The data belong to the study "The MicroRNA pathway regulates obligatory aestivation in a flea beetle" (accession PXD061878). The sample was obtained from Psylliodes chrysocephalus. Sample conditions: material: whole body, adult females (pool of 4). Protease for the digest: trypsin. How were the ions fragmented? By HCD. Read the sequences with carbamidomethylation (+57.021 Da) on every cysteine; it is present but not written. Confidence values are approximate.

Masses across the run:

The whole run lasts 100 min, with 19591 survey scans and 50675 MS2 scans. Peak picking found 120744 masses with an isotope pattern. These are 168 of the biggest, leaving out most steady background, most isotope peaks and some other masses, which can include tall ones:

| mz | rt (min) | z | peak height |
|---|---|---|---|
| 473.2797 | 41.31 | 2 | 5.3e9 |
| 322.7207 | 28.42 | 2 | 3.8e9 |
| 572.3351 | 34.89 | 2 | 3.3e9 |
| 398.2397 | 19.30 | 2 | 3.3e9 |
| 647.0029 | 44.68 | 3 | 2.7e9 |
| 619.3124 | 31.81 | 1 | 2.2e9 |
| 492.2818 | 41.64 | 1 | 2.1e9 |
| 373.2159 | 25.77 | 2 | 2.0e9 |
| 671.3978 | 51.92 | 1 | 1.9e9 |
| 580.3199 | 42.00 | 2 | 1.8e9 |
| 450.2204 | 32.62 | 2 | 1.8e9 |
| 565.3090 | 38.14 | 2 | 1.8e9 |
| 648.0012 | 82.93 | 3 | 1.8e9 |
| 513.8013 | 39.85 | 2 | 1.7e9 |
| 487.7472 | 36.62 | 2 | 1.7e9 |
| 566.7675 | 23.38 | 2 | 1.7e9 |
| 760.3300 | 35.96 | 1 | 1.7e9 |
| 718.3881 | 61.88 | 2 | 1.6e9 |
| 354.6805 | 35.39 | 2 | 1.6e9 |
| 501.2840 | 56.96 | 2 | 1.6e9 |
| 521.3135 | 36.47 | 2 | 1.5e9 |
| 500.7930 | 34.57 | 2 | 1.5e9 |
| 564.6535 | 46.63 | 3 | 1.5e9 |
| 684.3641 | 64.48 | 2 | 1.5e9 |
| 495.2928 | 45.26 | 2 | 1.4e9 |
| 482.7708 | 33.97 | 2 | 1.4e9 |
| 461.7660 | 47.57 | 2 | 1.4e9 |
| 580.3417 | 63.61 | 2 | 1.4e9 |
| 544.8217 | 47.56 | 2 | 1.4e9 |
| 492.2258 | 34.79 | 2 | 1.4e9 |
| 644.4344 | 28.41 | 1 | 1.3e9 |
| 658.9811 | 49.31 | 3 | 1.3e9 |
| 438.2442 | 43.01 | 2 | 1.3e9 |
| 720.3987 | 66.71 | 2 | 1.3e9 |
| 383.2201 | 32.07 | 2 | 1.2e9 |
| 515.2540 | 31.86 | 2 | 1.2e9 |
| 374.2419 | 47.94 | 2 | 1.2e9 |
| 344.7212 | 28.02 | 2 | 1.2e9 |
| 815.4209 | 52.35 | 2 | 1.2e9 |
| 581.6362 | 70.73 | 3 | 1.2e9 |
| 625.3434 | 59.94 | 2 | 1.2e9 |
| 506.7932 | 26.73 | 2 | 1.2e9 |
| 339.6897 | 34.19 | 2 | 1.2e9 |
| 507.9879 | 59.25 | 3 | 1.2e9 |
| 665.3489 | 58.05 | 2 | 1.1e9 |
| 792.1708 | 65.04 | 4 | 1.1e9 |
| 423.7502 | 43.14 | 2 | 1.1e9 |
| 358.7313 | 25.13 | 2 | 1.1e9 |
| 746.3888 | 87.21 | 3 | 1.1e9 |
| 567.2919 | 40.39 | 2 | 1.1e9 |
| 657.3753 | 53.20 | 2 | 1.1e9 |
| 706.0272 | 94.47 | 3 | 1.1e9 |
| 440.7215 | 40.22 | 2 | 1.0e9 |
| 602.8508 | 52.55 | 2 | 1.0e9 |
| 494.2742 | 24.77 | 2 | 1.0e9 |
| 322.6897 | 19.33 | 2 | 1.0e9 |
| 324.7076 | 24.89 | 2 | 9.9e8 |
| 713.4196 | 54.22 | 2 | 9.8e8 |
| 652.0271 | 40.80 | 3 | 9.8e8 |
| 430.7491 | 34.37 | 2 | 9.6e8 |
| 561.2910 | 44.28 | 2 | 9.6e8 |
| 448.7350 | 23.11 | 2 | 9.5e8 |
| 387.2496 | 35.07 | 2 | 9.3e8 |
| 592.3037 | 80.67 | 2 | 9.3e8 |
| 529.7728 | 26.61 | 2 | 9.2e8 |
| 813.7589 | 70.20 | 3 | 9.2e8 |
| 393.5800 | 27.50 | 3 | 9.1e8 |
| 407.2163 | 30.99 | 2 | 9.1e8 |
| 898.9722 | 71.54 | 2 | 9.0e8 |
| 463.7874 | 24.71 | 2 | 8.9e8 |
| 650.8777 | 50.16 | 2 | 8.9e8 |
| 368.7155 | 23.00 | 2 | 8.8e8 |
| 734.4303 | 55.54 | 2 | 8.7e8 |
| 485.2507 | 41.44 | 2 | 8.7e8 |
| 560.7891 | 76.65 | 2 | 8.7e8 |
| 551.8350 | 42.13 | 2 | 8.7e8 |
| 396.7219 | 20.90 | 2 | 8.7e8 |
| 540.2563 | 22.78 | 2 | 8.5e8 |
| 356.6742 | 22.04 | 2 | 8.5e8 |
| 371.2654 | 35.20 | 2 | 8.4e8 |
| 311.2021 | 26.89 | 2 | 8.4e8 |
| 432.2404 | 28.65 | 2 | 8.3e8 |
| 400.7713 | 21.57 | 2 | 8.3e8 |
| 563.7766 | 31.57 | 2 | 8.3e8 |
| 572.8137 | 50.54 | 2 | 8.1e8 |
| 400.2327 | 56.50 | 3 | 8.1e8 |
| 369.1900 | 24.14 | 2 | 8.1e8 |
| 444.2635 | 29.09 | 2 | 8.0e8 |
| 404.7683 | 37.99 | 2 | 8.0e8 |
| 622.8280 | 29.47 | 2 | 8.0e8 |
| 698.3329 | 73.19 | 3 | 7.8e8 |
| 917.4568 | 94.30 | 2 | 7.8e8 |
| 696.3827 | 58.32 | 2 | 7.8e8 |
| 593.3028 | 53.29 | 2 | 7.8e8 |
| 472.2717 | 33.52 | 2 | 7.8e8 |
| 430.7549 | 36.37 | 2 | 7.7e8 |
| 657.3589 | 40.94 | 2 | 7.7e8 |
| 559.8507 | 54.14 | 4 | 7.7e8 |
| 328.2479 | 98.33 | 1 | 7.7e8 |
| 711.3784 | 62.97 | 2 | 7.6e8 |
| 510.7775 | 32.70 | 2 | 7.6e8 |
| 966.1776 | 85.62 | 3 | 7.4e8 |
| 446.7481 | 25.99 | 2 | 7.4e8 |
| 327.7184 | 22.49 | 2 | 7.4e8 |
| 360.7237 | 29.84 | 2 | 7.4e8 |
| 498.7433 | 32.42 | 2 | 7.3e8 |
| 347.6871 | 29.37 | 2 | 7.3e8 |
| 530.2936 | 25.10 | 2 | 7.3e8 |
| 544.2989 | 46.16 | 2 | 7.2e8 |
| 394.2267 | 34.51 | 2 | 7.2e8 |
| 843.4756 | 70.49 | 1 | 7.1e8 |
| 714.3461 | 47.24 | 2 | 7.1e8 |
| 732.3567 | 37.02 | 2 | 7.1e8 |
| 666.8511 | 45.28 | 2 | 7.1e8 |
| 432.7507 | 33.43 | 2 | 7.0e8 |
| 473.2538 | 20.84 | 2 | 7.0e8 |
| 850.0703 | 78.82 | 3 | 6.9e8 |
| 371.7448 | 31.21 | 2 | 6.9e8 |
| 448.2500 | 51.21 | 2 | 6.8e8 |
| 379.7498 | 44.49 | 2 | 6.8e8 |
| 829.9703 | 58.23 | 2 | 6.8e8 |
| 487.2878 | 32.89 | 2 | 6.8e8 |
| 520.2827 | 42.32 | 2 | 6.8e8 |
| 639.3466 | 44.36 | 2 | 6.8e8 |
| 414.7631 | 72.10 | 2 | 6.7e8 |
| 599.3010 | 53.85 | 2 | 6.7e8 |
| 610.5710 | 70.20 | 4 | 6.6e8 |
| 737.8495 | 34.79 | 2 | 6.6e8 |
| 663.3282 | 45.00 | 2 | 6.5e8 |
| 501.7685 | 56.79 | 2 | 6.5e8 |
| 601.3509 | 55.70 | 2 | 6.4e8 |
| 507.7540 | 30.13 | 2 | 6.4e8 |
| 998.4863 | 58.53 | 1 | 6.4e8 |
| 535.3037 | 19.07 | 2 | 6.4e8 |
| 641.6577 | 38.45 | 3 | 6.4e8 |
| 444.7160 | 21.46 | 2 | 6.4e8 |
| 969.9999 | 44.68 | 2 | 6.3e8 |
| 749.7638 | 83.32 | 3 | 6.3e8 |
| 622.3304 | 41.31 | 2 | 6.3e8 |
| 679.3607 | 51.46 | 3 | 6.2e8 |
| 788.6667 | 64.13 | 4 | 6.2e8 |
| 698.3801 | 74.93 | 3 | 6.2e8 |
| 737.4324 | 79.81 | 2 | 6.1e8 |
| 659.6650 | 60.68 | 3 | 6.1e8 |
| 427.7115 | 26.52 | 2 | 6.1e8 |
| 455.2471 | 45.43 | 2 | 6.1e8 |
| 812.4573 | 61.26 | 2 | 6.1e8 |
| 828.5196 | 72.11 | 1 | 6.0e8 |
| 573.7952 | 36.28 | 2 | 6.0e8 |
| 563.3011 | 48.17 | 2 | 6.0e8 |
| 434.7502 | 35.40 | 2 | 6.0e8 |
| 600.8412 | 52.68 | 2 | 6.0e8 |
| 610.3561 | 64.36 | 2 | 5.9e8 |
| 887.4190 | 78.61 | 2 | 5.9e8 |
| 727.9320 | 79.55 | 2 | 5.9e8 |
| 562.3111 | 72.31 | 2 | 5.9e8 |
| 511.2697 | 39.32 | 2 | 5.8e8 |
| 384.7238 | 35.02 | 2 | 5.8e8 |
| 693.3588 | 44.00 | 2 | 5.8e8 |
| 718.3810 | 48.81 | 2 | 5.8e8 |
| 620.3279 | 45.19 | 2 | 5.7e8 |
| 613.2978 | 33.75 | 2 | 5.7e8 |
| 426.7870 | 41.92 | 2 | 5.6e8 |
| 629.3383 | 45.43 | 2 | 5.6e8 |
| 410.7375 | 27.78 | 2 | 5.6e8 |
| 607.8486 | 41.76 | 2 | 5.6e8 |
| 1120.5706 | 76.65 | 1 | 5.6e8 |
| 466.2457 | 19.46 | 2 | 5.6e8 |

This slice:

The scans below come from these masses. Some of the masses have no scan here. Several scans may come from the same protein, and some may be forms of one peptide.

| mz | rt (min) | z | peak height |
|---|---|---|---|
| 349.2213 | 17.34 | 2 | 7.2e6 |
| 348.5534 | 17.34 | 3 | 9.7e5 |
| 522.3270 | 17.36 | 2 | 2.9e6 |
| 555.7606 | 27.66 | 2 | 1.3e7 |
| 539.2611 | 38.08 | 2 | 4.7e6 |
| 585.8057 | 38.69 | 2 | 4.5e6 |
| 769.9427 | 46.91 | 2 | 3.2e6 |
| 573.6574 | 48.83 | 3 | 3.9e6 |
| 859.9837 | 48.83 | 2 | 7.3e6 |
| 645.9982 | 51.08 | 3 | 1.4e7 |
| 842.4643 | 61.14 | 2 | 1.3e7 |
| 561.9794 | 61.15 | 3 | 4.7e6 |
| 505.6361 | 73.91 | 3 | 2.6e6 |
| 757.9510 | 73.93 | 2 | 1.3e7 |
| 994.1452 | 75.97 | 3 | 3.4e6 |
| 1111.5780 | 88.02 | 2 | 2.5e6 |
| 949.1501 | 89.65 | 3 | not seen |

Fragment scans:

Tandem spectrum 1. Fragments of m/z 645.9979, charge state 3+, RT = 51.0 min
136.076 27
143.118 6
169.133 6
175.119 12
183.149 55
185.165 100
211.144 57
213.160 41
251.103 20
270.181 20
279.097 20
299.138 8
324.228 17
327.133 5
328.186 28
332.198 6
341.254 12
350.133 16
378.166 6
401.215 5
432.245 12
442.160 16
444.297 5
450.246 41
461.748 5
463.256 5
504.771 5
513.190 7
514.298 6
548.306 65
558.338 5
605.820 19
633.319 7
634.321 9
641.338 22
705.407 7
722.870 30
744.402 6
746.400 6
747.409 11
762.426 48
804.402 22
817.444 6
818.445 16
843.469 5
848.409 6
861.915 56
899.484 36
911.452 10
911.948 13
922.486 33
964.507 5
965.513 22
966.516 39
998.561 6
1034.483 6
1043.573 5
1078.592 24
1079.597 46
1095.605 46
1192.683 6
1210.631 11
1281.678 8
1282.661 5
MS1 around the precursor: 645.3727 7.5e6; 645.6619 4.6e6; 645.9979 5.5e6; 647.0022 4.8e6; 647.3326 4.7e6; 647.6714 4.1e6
Labelled peaks:
- 175.12: y_1
- 444.30: y_4
- 558.34: y_5
- 705.41: y_6
- 762.43: y_7
- 899.48: y_8
- 450.25: y_8 2+
- 998.56: y_9
- 1095.61: y_10
- 548.31: y_10 2+
- 1210.63: y_11
- 605.82: y_11 2+
- 1281.68: y_12
- 641.34: y_12 2+
- 722.87: y_13 2+
- 804.40: y_14 2+
- 861.92: y_15 2+
- 911.45: y_16 2+
- 213.16: b_2
- 328.19: b_3
- 185.17: a_2
- 251.10: int. DY-CO
- 270.18: int. AVV
- 279.10: int. DY
- 299.14: int. YY-CO
- 327.13: int. YY
- 350.13: int. YAD
- 378.17: int. VDY
- 442.16: int. DYY
- 136.08: imm. Y
- 911.95: y_16 2+ iso1
First choice: IVDYYADPVHGFNAVVR as its M+1 isotope, near certain

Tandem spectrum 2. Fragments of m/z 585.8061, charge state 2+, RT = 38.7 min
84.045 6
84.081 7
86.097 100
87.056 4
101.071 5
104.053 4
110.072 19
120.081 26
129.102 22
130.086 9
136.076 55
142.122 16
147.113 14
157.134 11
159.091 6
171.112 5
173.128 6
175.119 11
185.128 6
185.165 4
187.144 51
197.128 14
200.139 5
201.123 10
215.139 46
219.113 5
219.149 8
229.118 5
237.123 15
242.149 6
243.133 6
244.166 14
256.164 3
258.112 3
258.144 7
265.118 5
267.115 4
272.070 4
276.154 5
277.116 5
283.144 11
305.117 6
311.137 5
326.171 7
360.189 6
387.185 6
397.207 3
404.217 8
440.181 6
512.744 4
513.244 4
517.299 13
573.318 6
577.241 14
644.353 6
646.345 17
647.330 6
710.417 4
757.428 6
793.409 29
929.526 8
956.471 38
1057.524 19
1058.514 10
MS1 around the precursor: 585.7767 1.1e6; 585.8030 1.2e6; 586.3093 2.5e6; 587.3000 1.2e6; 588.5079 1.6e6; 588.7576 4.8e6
Labelled peaks:
- 147.11: y_1
- 276.15: y_2
- 404.22: y_3
- 517.30: y_4
- 646.35: y_5
- 793.41: y_6
- 397.21: y_6 2+
- 956.47: y_7
- 1057.52: y_8
- 215.14: b_2
- 129.10: y_1-H2O
- 130.09: y_1-NH3
- 258.14: y_2-H2O
- 387.19: y_3-NH3
- 197.13: b_2-H2O
- 360.19: b_3-H2O
- 187.14: a_2
- 237.12: int. TY-CO
- 242.15: int. LQ
- 243.13: int. EL
- 265.12: int. TY
- 277.12: int. FE
- 283.14: int. YF-CO
- 311.14: int. YF
- 440.18: int. YFE
- 84.05: imm. E-H2O
- 84.08: imm. K-NH3
- 86.10: imm. L/I
- 101.07: imm. Q
- 120.08: imm. F
- 136.08: imm. Y
First choice: ITYFELQEK, near certain

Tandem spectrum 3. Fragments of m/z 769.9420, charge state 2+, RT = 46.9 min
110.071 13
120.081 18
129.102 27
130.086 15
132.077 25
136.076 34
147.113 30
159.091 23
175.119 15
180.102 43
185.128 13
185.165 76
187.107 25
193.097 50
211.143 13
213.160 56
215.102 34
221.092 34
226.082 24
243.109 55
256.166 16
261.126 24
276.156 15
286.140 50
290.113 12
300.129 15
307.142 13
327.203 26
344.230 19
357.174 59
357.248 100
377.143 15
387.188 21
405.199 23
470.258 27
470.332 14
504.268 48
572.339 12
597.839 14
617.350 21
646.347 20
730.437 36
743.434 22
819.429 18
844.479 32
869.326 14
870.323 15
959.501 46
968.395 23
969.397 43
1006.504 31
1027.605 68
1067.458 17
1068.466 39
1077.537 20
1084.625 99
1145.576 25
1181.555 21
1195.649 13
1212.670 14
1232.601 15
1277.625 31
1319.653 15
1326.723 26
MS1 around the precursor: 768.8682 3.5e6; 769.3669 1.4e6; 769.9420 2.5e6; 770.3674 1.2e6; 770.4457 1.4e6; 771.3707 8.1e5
Labelled peaks:
- 147.11: y_1
- 276.16: y_2
- 405.20: y_3
- 504.27: y_4
- 617.35: y_5
- 730.44: y_6
- 1027.61: y_9
- 1084.63: y_10
- 1326.72: y_12
- 213.16: b_2
- 327.20: b_3
- 129.10: y_1-H2O
- 130.09: y_1-NH3
- 387.19: y_3-H2O
- 1195.65: y_11-NH3
- 597.84: y_11-H2O 2+
- 185.17: a_2
- 300.13: int. NQG
First choice: IVNQGPSILIVEEK, near certain

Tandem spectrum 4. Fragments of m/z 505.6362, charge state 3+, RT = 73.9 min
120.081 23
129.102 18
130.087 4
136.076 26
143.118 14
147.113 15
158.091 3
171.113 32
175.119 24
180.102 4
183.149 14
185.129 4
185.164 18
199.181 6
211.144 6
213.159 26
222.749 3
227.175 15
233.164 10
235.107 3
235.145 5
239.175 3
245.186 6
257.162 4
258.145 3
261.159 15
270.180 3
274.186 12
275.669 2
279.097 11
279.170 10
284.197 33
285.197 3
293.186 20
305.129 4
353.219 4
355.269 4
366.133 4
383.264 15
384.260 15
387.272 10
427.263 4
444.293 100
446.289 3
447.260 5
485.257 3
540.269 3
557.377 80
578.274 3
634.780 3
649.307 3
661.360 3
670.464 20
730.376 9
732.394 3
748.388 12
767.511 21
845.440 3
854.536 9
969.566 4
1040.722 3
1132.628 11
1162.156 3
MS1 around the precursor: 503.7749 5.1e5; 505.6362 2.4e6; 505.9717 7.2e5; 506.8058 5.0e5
Labelled peaks:
- 175.12: y_1
- 274.19: y_2
- 387.27: y_3
- 444.29: y_4
- 557.38: y_5
- 670.46: y_6
- 767.51: y_7
- 384.26: y_7 2+
- 969.57: y_9
- 1132.63: y_10
- 171.11: b_2
- 284.20: b_3
- 383.26: b_4
- 661.36: b_6
- 748.39: b_7
- 845.44: b_8
- 158.09: y_1-NH3
- 257.16: y_2-NH3
- 427.26: y_4-NH3
- 730.38: b_7-H2O
- 143.12: a_2
- 355.27: a_4
- 183.15: int. PL-CO
- 185.13: int. AL
- 185.16: int. LV-CO
- 199.18: int. LL-CO
- 211.14: int. PL
- 213.16: int. LV
- 227.18: int. LL
- 270.18: int. GIV
- 279.10: int. YD
- 447.26: int. ALVY
- 136.08: imm. Y
First choice: VALVYDSPLLGIVR, near certain

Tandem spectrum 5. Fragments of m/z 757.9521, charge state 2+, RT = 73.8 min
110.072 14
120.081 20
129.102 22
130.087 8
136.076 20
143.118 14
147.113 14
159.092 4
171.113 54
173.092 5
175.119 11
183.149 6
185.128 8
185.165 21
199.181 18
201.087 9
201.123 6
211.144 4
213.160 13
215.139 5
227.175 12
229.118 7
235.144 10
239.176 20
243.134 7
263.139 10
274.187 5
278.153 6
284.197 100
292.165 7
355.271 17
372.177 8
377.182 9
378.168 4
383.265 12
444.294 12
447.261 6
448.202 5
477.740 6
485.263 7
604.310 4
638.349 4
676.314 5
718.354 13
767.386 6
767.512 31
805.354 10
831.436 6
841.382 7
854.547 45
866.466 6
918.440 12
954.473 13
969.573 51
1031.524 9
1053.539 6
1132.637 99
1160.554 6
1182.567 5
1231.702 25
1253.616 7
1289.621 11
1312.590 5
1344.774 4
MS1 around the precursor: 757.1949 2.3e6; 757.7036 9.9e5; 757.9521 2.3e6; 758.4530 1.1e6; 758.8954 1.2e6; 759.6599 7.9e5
The same neutral mass as scan 4, in a different charge state and at about the same time. Shared peaks include scan 4's b_3, b_4, y_1, y_2, y_4, y_7, y_9 and y_10.
Labelled peaks:
- 175.12: y_1
- 274.19: y_2
- 444.29: y_4
- 767.51: y_7
- 854.55: y_8
- 969.57: y_9
- 1132.64: y_10
- 1231.70: y_11
- 171.11: b_2
- 284.20: b_3
- 383.27: b_4
- 143.12: a_2
- 355.27: a_4
- 183.15: int. PL-CO
- 185.13: int. AL
- 185.17: int. LV-CO
- 199.18: int. LL-CO
- 211.14: int. PL
- 213.16: int. LV
- 227.18: int. LL
- 235.14: int. VY-CO
- 263.14: int. VY
- 378.17: int. VYD
- 447.26: int. ALVY
- 136.08: imm. Y
First choice: VALVYDSPLLGIVR, near certain

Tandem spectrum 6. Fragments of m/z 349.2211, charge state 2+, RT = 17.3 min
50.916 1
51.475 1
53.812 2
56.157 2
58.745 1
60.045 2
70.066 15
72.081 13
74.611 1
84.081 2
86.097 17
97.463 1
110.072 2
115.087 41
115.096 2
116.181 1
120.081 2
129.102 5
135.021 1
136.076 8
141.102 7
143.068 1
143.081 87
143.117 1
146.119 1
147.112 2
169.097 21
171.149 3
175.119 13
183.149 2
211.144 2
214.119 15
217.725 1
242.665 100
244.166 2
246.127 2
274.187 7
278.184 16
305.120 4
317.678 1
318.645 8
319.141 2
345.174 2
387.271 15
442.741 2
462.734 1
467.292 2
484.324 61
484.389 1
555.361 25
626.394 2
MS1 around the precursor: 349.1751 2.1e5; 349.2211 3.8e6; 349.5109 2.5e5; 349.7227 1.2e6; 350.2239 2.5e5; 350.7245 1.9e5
Labelled peaks:
- 175.12: y_1
- 274.19: y_2
- 387.27: y_3
- 484.32: y_4
- 242.67: y_4 2+
- 555.36: y_5
- 278.18: y_5 2+
- 626.39: y_6
- 143.08: b_2
- 214.12: b_3
- 467.29: y_4-NH3
- 115.09: a_2
- 141.10: int. AP-CO
- 169.10: int. AP
- 183.15: int. PL-CO
- 211.14: int. PL
- 70.07: imm. P
- 72.08: imm. V
- 86.10: imm. L/I
First choice: AAAPLVR, near certain

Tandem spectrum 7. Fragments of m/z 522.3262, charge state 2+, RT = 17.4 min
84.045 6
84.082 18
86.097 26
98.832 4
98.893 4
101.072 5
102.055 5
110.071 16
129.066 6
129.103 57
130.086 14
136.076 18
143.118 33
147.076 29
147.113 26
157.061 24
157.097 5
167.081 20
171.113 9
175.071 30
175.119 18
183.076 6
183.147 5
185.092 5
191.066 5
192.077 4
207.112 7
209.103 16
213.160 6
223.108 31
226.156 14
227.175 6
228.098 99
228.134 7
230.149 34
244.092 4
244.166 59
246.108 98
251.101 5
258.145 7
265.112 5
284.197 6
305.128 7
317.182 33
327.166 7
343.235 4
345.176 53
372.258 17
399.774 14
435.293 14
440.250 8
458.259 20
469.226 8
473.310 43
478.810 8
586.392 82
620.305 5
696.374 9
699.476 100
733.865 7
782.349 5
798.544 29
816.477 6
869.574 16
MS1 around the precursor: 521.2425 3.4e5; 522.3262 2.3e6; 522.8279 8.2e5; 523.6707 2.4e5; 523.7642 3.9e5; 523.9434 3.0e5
Labelled peaks:
- 147.11: y_1
- 244.17: y_2
- 372.26: y_3
- 473.31: y_4
- 586.39: y_5
- 699.48: y_6
- 798.54: y_7
- 399.77: y_7 2+
- 869.57: y_8
- 435.29: y_8 2+
- 478.81: y_9 2+
- 175.07: b_2
- 246.11: b_3
- 345.18: b_4
- 458.26: b_5
- 129.10: y_1-H2O
- 130.09: y_1-NH3
- 226.16: y_2-H2O
- 157.06: b_2-H2O
- 228.10: b_3-H2O
- 327.17: b_4-H2O
- 440.25: b_5-H2O
- 147.08: a_2
- 317.18: a_4
- 143.12: int. AV-CO
- 171.11: int. AV
- 213.16: int. VL
- 227.18: int. LI
- 230.15: int. TK
- 258.15: int. SAV
- 284.20: int. AVL
- 343.24: int. ITK
- 84.08: imm. K-NH3
- 86.10: imm. L/I
First choice: SSAVLITKPK, near certain

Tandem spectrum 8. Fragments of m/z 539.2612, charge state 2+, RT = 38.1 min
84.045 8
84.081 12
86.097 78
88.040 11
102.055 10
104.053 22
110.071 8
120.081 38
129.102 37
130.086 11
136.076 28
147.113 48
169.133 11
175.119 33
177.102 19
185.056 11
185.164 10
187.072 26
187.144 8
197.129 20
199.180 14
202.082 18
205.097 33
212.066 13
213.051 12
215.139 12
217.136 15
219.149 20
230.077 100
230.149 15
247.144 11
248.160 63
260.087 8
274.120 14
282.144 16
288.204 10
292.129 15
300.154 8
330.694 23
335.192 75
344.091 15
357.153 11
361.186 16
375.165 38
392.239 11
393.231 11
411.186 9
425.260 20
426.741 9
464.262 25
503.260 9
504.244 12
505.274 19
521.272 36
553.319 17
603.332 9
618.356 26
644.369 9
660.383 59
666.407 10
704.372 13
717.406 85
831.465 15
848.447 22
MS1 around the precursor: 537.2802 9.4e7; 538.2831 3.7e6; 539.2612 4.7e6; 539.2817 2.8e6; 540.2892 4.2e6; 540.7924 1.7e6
Labelled peaks:
- 175.12: y_1
- 464.26: y_4
- 660.38: y_6
- 330.69: y_6 2+
- 717.41: y_7
- 848.45: y_8
- 230.08: b_2
- 212.07: b_2-H2O
- 213.05: b_2-NH3
- 344.09: b_3-NH3
- 88.04: a_1
- 202.08: a_2
- 104.05: imm. M
- 120.08: imm. F
First choice: DNMGPVAAFR, near certain

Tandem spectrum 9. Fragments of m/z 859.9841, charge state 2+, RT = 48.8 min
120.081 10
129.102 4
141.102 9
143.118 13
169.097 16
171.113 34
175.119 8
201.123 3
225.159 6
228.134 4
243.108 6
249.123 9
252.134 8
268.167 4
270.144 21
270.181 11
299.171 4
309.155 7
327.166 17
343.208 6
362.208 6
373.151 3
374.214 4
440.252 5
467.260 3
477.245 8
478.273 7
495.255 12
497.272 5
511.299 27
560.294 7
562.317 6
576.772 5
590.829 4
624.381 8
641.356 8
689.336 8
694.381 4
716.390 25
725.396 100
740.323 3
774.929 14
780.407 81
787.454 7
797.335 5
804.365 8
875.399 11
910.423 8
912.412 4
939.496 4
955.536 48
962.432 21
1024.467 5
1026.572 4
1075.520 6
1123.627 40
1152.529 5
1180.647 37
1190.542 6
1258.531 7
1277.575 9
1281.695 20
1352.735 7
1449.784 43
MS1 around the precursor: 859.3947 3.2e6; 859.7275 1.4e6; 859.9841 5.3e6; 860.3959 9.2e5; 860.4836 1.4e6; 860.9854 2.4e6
Labelled peaks:
- 175.12: y_1
- 343.21: y_3
- 511.30: y_5
- 624.38: y_6
- 955.54: y_9
- 478.27: y_9 2+
- 1026.57: y_10
- 1123.63: y_11
- 562.32: y_11 2+
- 1180.65: y_12
- 590.83: y_12 2+
- 1281.70: y_13
- 641.36: y_13 2+
- 1352.74: y_14
- 1449.78: y_15
- 725.40: y_15 2+
- 774.93: y_16 2+
- 171.11: b_2
- 270.18: b_3
- 716.39: y_15-H2O 2+
- 143.12: a_2
- 141.10: int. PA-CO
- 169.10: int. PA
- 252.13: int. PAT-H2O
- 268.17: int. VPA
- 270.14: int. PAT
- 327.17: int. PATG
- 495.26: int. PATGPA
First choice: AVVPATGPAPAYLPAPAR, near certain

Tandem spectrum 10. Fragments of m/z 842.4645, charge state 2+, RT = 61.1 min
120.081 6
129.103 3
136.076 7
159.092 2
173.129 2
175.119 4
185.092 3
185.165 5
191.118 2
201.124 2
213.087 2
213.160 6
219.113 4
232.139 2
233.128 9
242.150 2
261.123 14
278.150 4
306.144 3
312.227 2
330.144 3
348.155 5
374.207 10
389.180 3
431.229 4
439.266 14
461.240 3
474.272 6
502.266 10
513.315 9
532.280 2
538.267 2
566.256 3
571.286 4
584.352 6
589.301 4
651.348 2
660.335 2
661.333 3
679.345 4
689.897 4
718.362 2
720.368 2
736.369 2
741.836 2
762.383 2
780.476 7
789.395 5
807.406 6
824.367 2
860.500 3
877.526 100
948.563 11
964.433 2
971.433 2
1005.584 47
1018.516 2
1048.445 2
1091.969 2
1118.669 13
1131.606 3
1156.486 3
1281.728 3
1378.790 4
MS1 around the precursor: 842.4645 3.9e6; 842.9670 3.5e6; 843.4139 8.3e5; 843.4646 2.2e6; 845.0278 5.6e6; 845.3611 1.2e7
Labelled peaks:
- 175.12: y_1
- 232.14: y_2
- 513.32: y_5
- 584.35: y_6
- 780.48: y_8
- 877.53: y_9
- 439.27: y_9 2+
- 948.56: y_10
- 1005.58: y_11
- 1118.67: y_12
- 1281.73: y_13
- 1378.79: y_14
- 689.90: y_14 2+
- 219.11: b_2
- 306.14: b_3
- 566.26: b_5
- 679.35: b_6
- 736.37: b_7
- 807.41: b_8
- 860.50: y_9-NH3
- 661.33: b_6-H2O
- 718.36: b_7-H2O
- 789.40: b_8-H2O
- 191.12: a_2
- 278.15: a_3
- 538.27: a_5
- 651.35: a_6
- 185.09: int. SP
- 233.13: int. PY-CO
- 242.15: int. LGA
- 261.12: int. PY
- 330.14: int. SPY-H2O
- 348.16: int. SPY
- 374.21: int. PYL
- 431.23: int. PYLG
- 461.24: int. SPYL
- 502.27: int. PYLGA
- 120.08: imm. F
- 136.08: imm. Y
First choice: FASPYLGAPPVAPALGR, near certain

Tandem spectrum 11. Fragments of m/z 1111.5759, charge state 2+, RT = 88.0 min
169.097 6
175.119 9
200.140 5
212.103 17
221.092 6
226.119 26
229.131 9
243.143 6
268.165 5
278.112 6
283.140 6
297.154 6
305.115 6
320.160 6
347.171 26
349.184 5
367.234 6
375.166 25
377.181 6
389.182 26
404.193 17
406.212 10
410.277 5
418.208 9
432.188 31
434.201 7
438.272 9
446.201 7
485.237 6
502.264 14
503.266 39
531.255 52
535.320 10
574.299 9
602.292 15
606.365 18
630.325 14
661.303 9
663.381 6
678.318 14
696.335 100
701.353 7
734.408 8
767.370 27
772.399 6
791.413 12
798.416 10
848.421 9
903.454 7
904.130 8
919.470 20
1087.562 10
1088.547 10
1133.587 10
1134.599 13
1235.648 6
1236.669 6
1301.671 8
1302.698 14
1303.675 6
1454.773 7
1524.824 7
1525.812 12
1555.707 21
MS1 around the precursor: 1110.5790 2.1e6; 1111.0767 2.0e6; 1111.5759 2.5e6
Labelled peaks:
- 485.24: y_4
- 696.34: y_7
- 767.37: y_8
- 1133.59: y_12
- 1301.67: y_14
- 678.32: b_6
- 791.41: b_7
- 848.42: b_8
- 919.47: b_9
- 1087.56: b_11
- 1524.82: b_16
- 661.30: b_6-NH3
- 212.10: int. PGG
- 226.12: int. GAP
- 268.17: int. PLG
- 278.11: int. GGY
- 283.14: int. APGG
- 297.15: int. APQ
- 320.16: int. YGV
- 367.23: int. PLGV
- 375.17: int. PGGY
- 377.18: int. GYGV
- 389.18: int. PQY
- 432.19: int. PGGYG
- 438.27: int. PLGVA
- 502.26: int. PQYL
- 531.26: int. PGGYGV
- 535.32: int. PAPLGV
- 630.33: int. PQYLGA
- 503.27: int. PQYL iso1
- 1134.60: y_12 iso1
First choice: FAAPQYLGAPAPLGVAPGGYGVF as its M+2 isotope, very likely

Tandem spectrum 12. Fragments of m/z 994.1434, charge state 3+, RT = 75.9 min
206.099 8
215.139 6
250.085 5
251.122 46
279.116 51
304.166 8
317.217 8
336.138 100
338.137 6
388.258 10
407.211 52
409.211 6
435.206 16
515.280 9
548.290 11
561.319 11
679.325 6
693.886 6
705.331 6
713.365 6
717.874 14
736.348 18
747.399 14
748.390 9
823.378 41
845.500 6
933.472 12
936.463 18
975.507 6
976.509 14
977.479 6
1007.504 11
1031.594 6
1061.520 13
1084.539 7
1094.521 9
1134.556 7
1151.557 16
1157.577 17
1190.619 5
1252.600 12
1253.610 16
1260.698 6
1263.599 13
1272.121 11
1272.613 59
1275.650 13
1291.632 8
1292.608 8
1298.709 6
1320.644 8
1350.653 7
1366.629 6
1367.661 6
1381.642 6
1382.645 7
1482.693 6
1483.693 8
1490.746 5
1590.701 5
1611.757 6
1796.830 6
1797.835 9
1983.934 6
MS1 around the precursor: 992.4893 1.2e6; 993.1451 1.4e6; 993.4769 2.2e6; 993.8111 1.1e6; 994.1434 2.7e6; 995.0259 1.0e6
Labelled peaks:
- 317.22: y_3
- 388.26: y_4
- 548.29: y_5
- 679.33: y_6
- 736.35: y_7
- 823.38: y_8
- 936.46: y_9
- 1007.50: y_10
- 1094.52: y_11
- 1151.56: y_12
- 1252.60: y_13
- 1381.64: y_14
- 1482.69: y_15
- 1611.76: y_16
- 1797.84: y_17
- 1272.61: y_23 2+
- 1350.65: y_25 2+
- 279.12: b_2
- 336.14: b_3
- 435.21: b_4
- 1367.66: b_11
- 1263.60: y_23-H2O 2+
- 251.12: a_2
- 407.21: a_4
- 304.17: int. FGV
- 561.32: int. PVINH
- 747.40: int. PVINHW
- 1253.61: y_13 iso1
- 1382.65: y_14 iso1
- 1483.69: y_15 iso1
First choice: MFGVPVINHWWQ[Deamidated]TETGSAISGMCAGLK as its M+2 isotope, long shot; or MFGVPVIN[Deamidated]HWWQTETGSAISGMCAGLK as its M+2 isotope, long shot; or MFGVPVINHWWQTETGSAISGMCAGLK as its M+3 isotope, long shot
Either deamidation, or the instrument picked a heavier isotope.

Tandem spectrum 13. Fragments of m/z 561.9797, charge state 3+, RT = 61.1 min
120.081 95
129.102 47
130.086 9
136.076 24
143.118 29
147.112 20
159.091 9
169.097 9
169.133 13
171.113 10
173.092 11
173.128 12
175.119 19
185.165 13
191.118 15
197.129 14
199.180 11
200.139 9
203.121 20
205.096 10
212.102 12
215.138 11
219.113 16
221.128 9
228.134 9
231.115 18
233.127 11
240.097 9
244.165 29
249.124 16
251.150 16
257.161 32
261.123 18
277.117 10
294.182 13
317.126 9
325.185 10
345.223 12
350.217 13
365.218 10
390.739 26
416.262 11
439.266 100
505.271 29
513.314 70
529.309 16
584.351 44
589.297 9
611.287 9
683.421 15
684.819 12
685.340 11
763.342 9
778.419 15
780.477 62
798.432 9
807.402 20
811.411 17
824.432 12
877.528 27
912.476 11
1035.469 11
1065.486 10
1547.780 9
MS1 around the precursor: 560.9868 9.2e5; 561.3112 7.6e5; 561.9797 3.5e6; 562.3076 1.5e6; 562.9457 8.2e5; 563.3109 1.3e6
The same neutral mass as scan 10, at another charge and at about the same time. Shared peaks include scan 10's b_2, b_8, y_1, y_5, y_6, y_8, y_9 and y_9 2+.
Labelled peaks:
- 175.12: y_1
- 345.22: y_3
- 416.26: y_4
- 513.31: y_5
- 257.16: y_5 2+
- 584.35: y_6
- 683.42: y_7
- 780.48: y_8
- 390.74: y_8 2+
- 877.53: y_9
- 439.27: y_9 2+
- 219.11: b_2
- 807.40: b_8
- 191.12: a_2
- 143.12: int. LG-CO
- 169.10: int. AP
- 169.13: int. PV-CO
- 171.11: int. LG
- 197.13: int. PV
- 233.13: int. PY-CO
- 261.12: int. PY
- 294.18: int. PPV
- 365.22: int. APPV
- 120.08: imm. F
- 136.08: imm. Y
First choice: FASPYLGAPPVAPALGR, near certain

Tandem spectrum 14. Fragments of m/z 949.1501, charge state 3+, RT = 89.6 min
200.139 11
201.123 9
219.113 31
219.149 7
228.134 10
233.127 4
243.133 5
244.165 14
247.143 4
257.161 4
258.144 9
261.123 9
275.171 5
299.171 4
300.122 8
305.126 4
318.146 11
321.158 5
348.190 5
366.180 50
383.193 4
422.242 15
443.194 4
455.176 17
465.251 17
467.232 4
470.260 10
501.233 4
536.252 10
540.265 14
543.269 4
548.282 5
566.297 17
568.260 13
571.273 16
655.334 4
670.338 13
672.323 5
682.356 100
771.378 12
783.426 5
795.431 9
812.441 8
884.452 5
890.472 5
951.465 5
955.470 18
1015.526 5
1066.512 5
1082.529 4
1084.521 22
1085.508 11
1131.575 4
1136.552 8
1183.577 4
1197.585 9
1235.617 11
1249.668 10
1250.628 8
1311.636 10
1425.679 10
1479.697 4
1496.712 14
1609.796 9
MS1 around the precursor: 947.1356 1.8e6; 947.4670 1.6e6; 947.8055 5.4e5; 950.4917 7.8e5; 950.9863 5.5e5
Labelled peaks: nothing assigned
First choice: none found

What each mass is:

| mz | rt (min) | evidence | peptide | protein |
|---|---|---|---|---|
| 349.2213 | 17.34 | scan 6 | AAAPLVR | Larval cuticle protein A2B (A0A9P0D0L5) |
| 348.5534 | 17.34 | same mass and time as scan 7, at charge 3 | SSAVLITKPK | Large ribosomal subunit protein uL23 N-terminal domain-containing protein (A0A9P0CHV9) |
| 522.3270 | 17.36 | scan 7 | SSAVLITKPK | Large ribosomal subunit protein uL23 N-terminal domain-containing protein (A0A9P0CHV9) |
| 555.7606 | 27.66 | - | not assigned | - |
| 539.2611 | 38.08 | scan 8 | DNMGPVAAFR | Acyl-CoA synthetase short-chain family member 3, mitochondrial (A0A9P0DCD3) |
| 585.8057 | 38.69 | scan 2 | ITYFELQEK | Acyl-CoA synthetase short-chain family member 3, mitochondrial (A0A9P0DCD3) |
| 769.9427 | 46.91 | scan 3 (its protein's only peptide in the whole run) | IVNQGPSILIVEEK | MTOR-associated protein MEAK7 (A0A9P0D2E5) (rests on one peptide) |
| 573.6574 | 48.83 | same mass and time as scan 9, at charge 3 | AVVPATGPAPAYLPAPAR | Larval cuticle protein A2B (A0A9P0D0L5) |
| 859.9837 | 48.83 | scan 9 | AVVPATGPAPAYLPAPAR | Larval cuticle protein A2B (A0A9P0D0L5) |
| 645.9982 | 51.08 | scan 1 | IVDYYADPVHGFNAVVR as its M+1 isotope | Larval cuticle protein A2B (A0A9P0D0L5) |
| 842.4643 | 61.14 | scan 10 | FASPYLGAPPVAPALGR | Larval cuticle protein A2B (A0A9P0D0L5) |
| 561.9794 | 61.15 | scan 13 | FASPYLGAPPVAPALGR | Larval cuticle protein A2B (A0A9P0D0L5) |
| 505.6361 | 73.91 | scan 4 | VALVYDSPLLGIVR | Acyl-CoA synthetase short-chain family member 3, mitochondrial (A0A9P0DCD3) |
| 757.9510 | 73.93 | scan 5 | VALVYDSPLLGIVR | Acyl-CoA synthetase short-chain family member 3, mitochondrial (A0A9P0DCD3) |
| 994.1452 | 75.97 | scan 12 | MFGVPVINHWWQ[Deamidated]TETGSAISGMCAGLK as its M+2 isotope (uncertain) | Acyl-CoA synthetase short-chain family member 3, mitochondrial (A0A9P0DCD3) |
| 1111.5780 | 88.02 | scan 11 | FAAPQYLGAPAPLGVAPGGYGVF as its M+2 isotope | Larval cuticle protein A2B (A0A9P0D0L5) |
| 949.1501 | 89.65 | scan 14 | not assigned | - |

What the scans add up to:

- Scans 1, 6, 9, 10, 11 and 13: 5 peptides of Larval cuticle protein A2B (PSYICH_LOCUS9737, A0A9P0D0L5). These scans cover residues 96-112, 122-128 and 184-241 of its 241 residues.
- Scans 2, 4, 5, 8 and 12: 4 peptides of Acyl-CoA synthetase short-chain family member 3, mitochondrial (PSYICH_LOCUS15349, A0A9P0DCD3). These scans cover residues 93-106, 108-116, 403-429 and 589-598 of its 657 residues.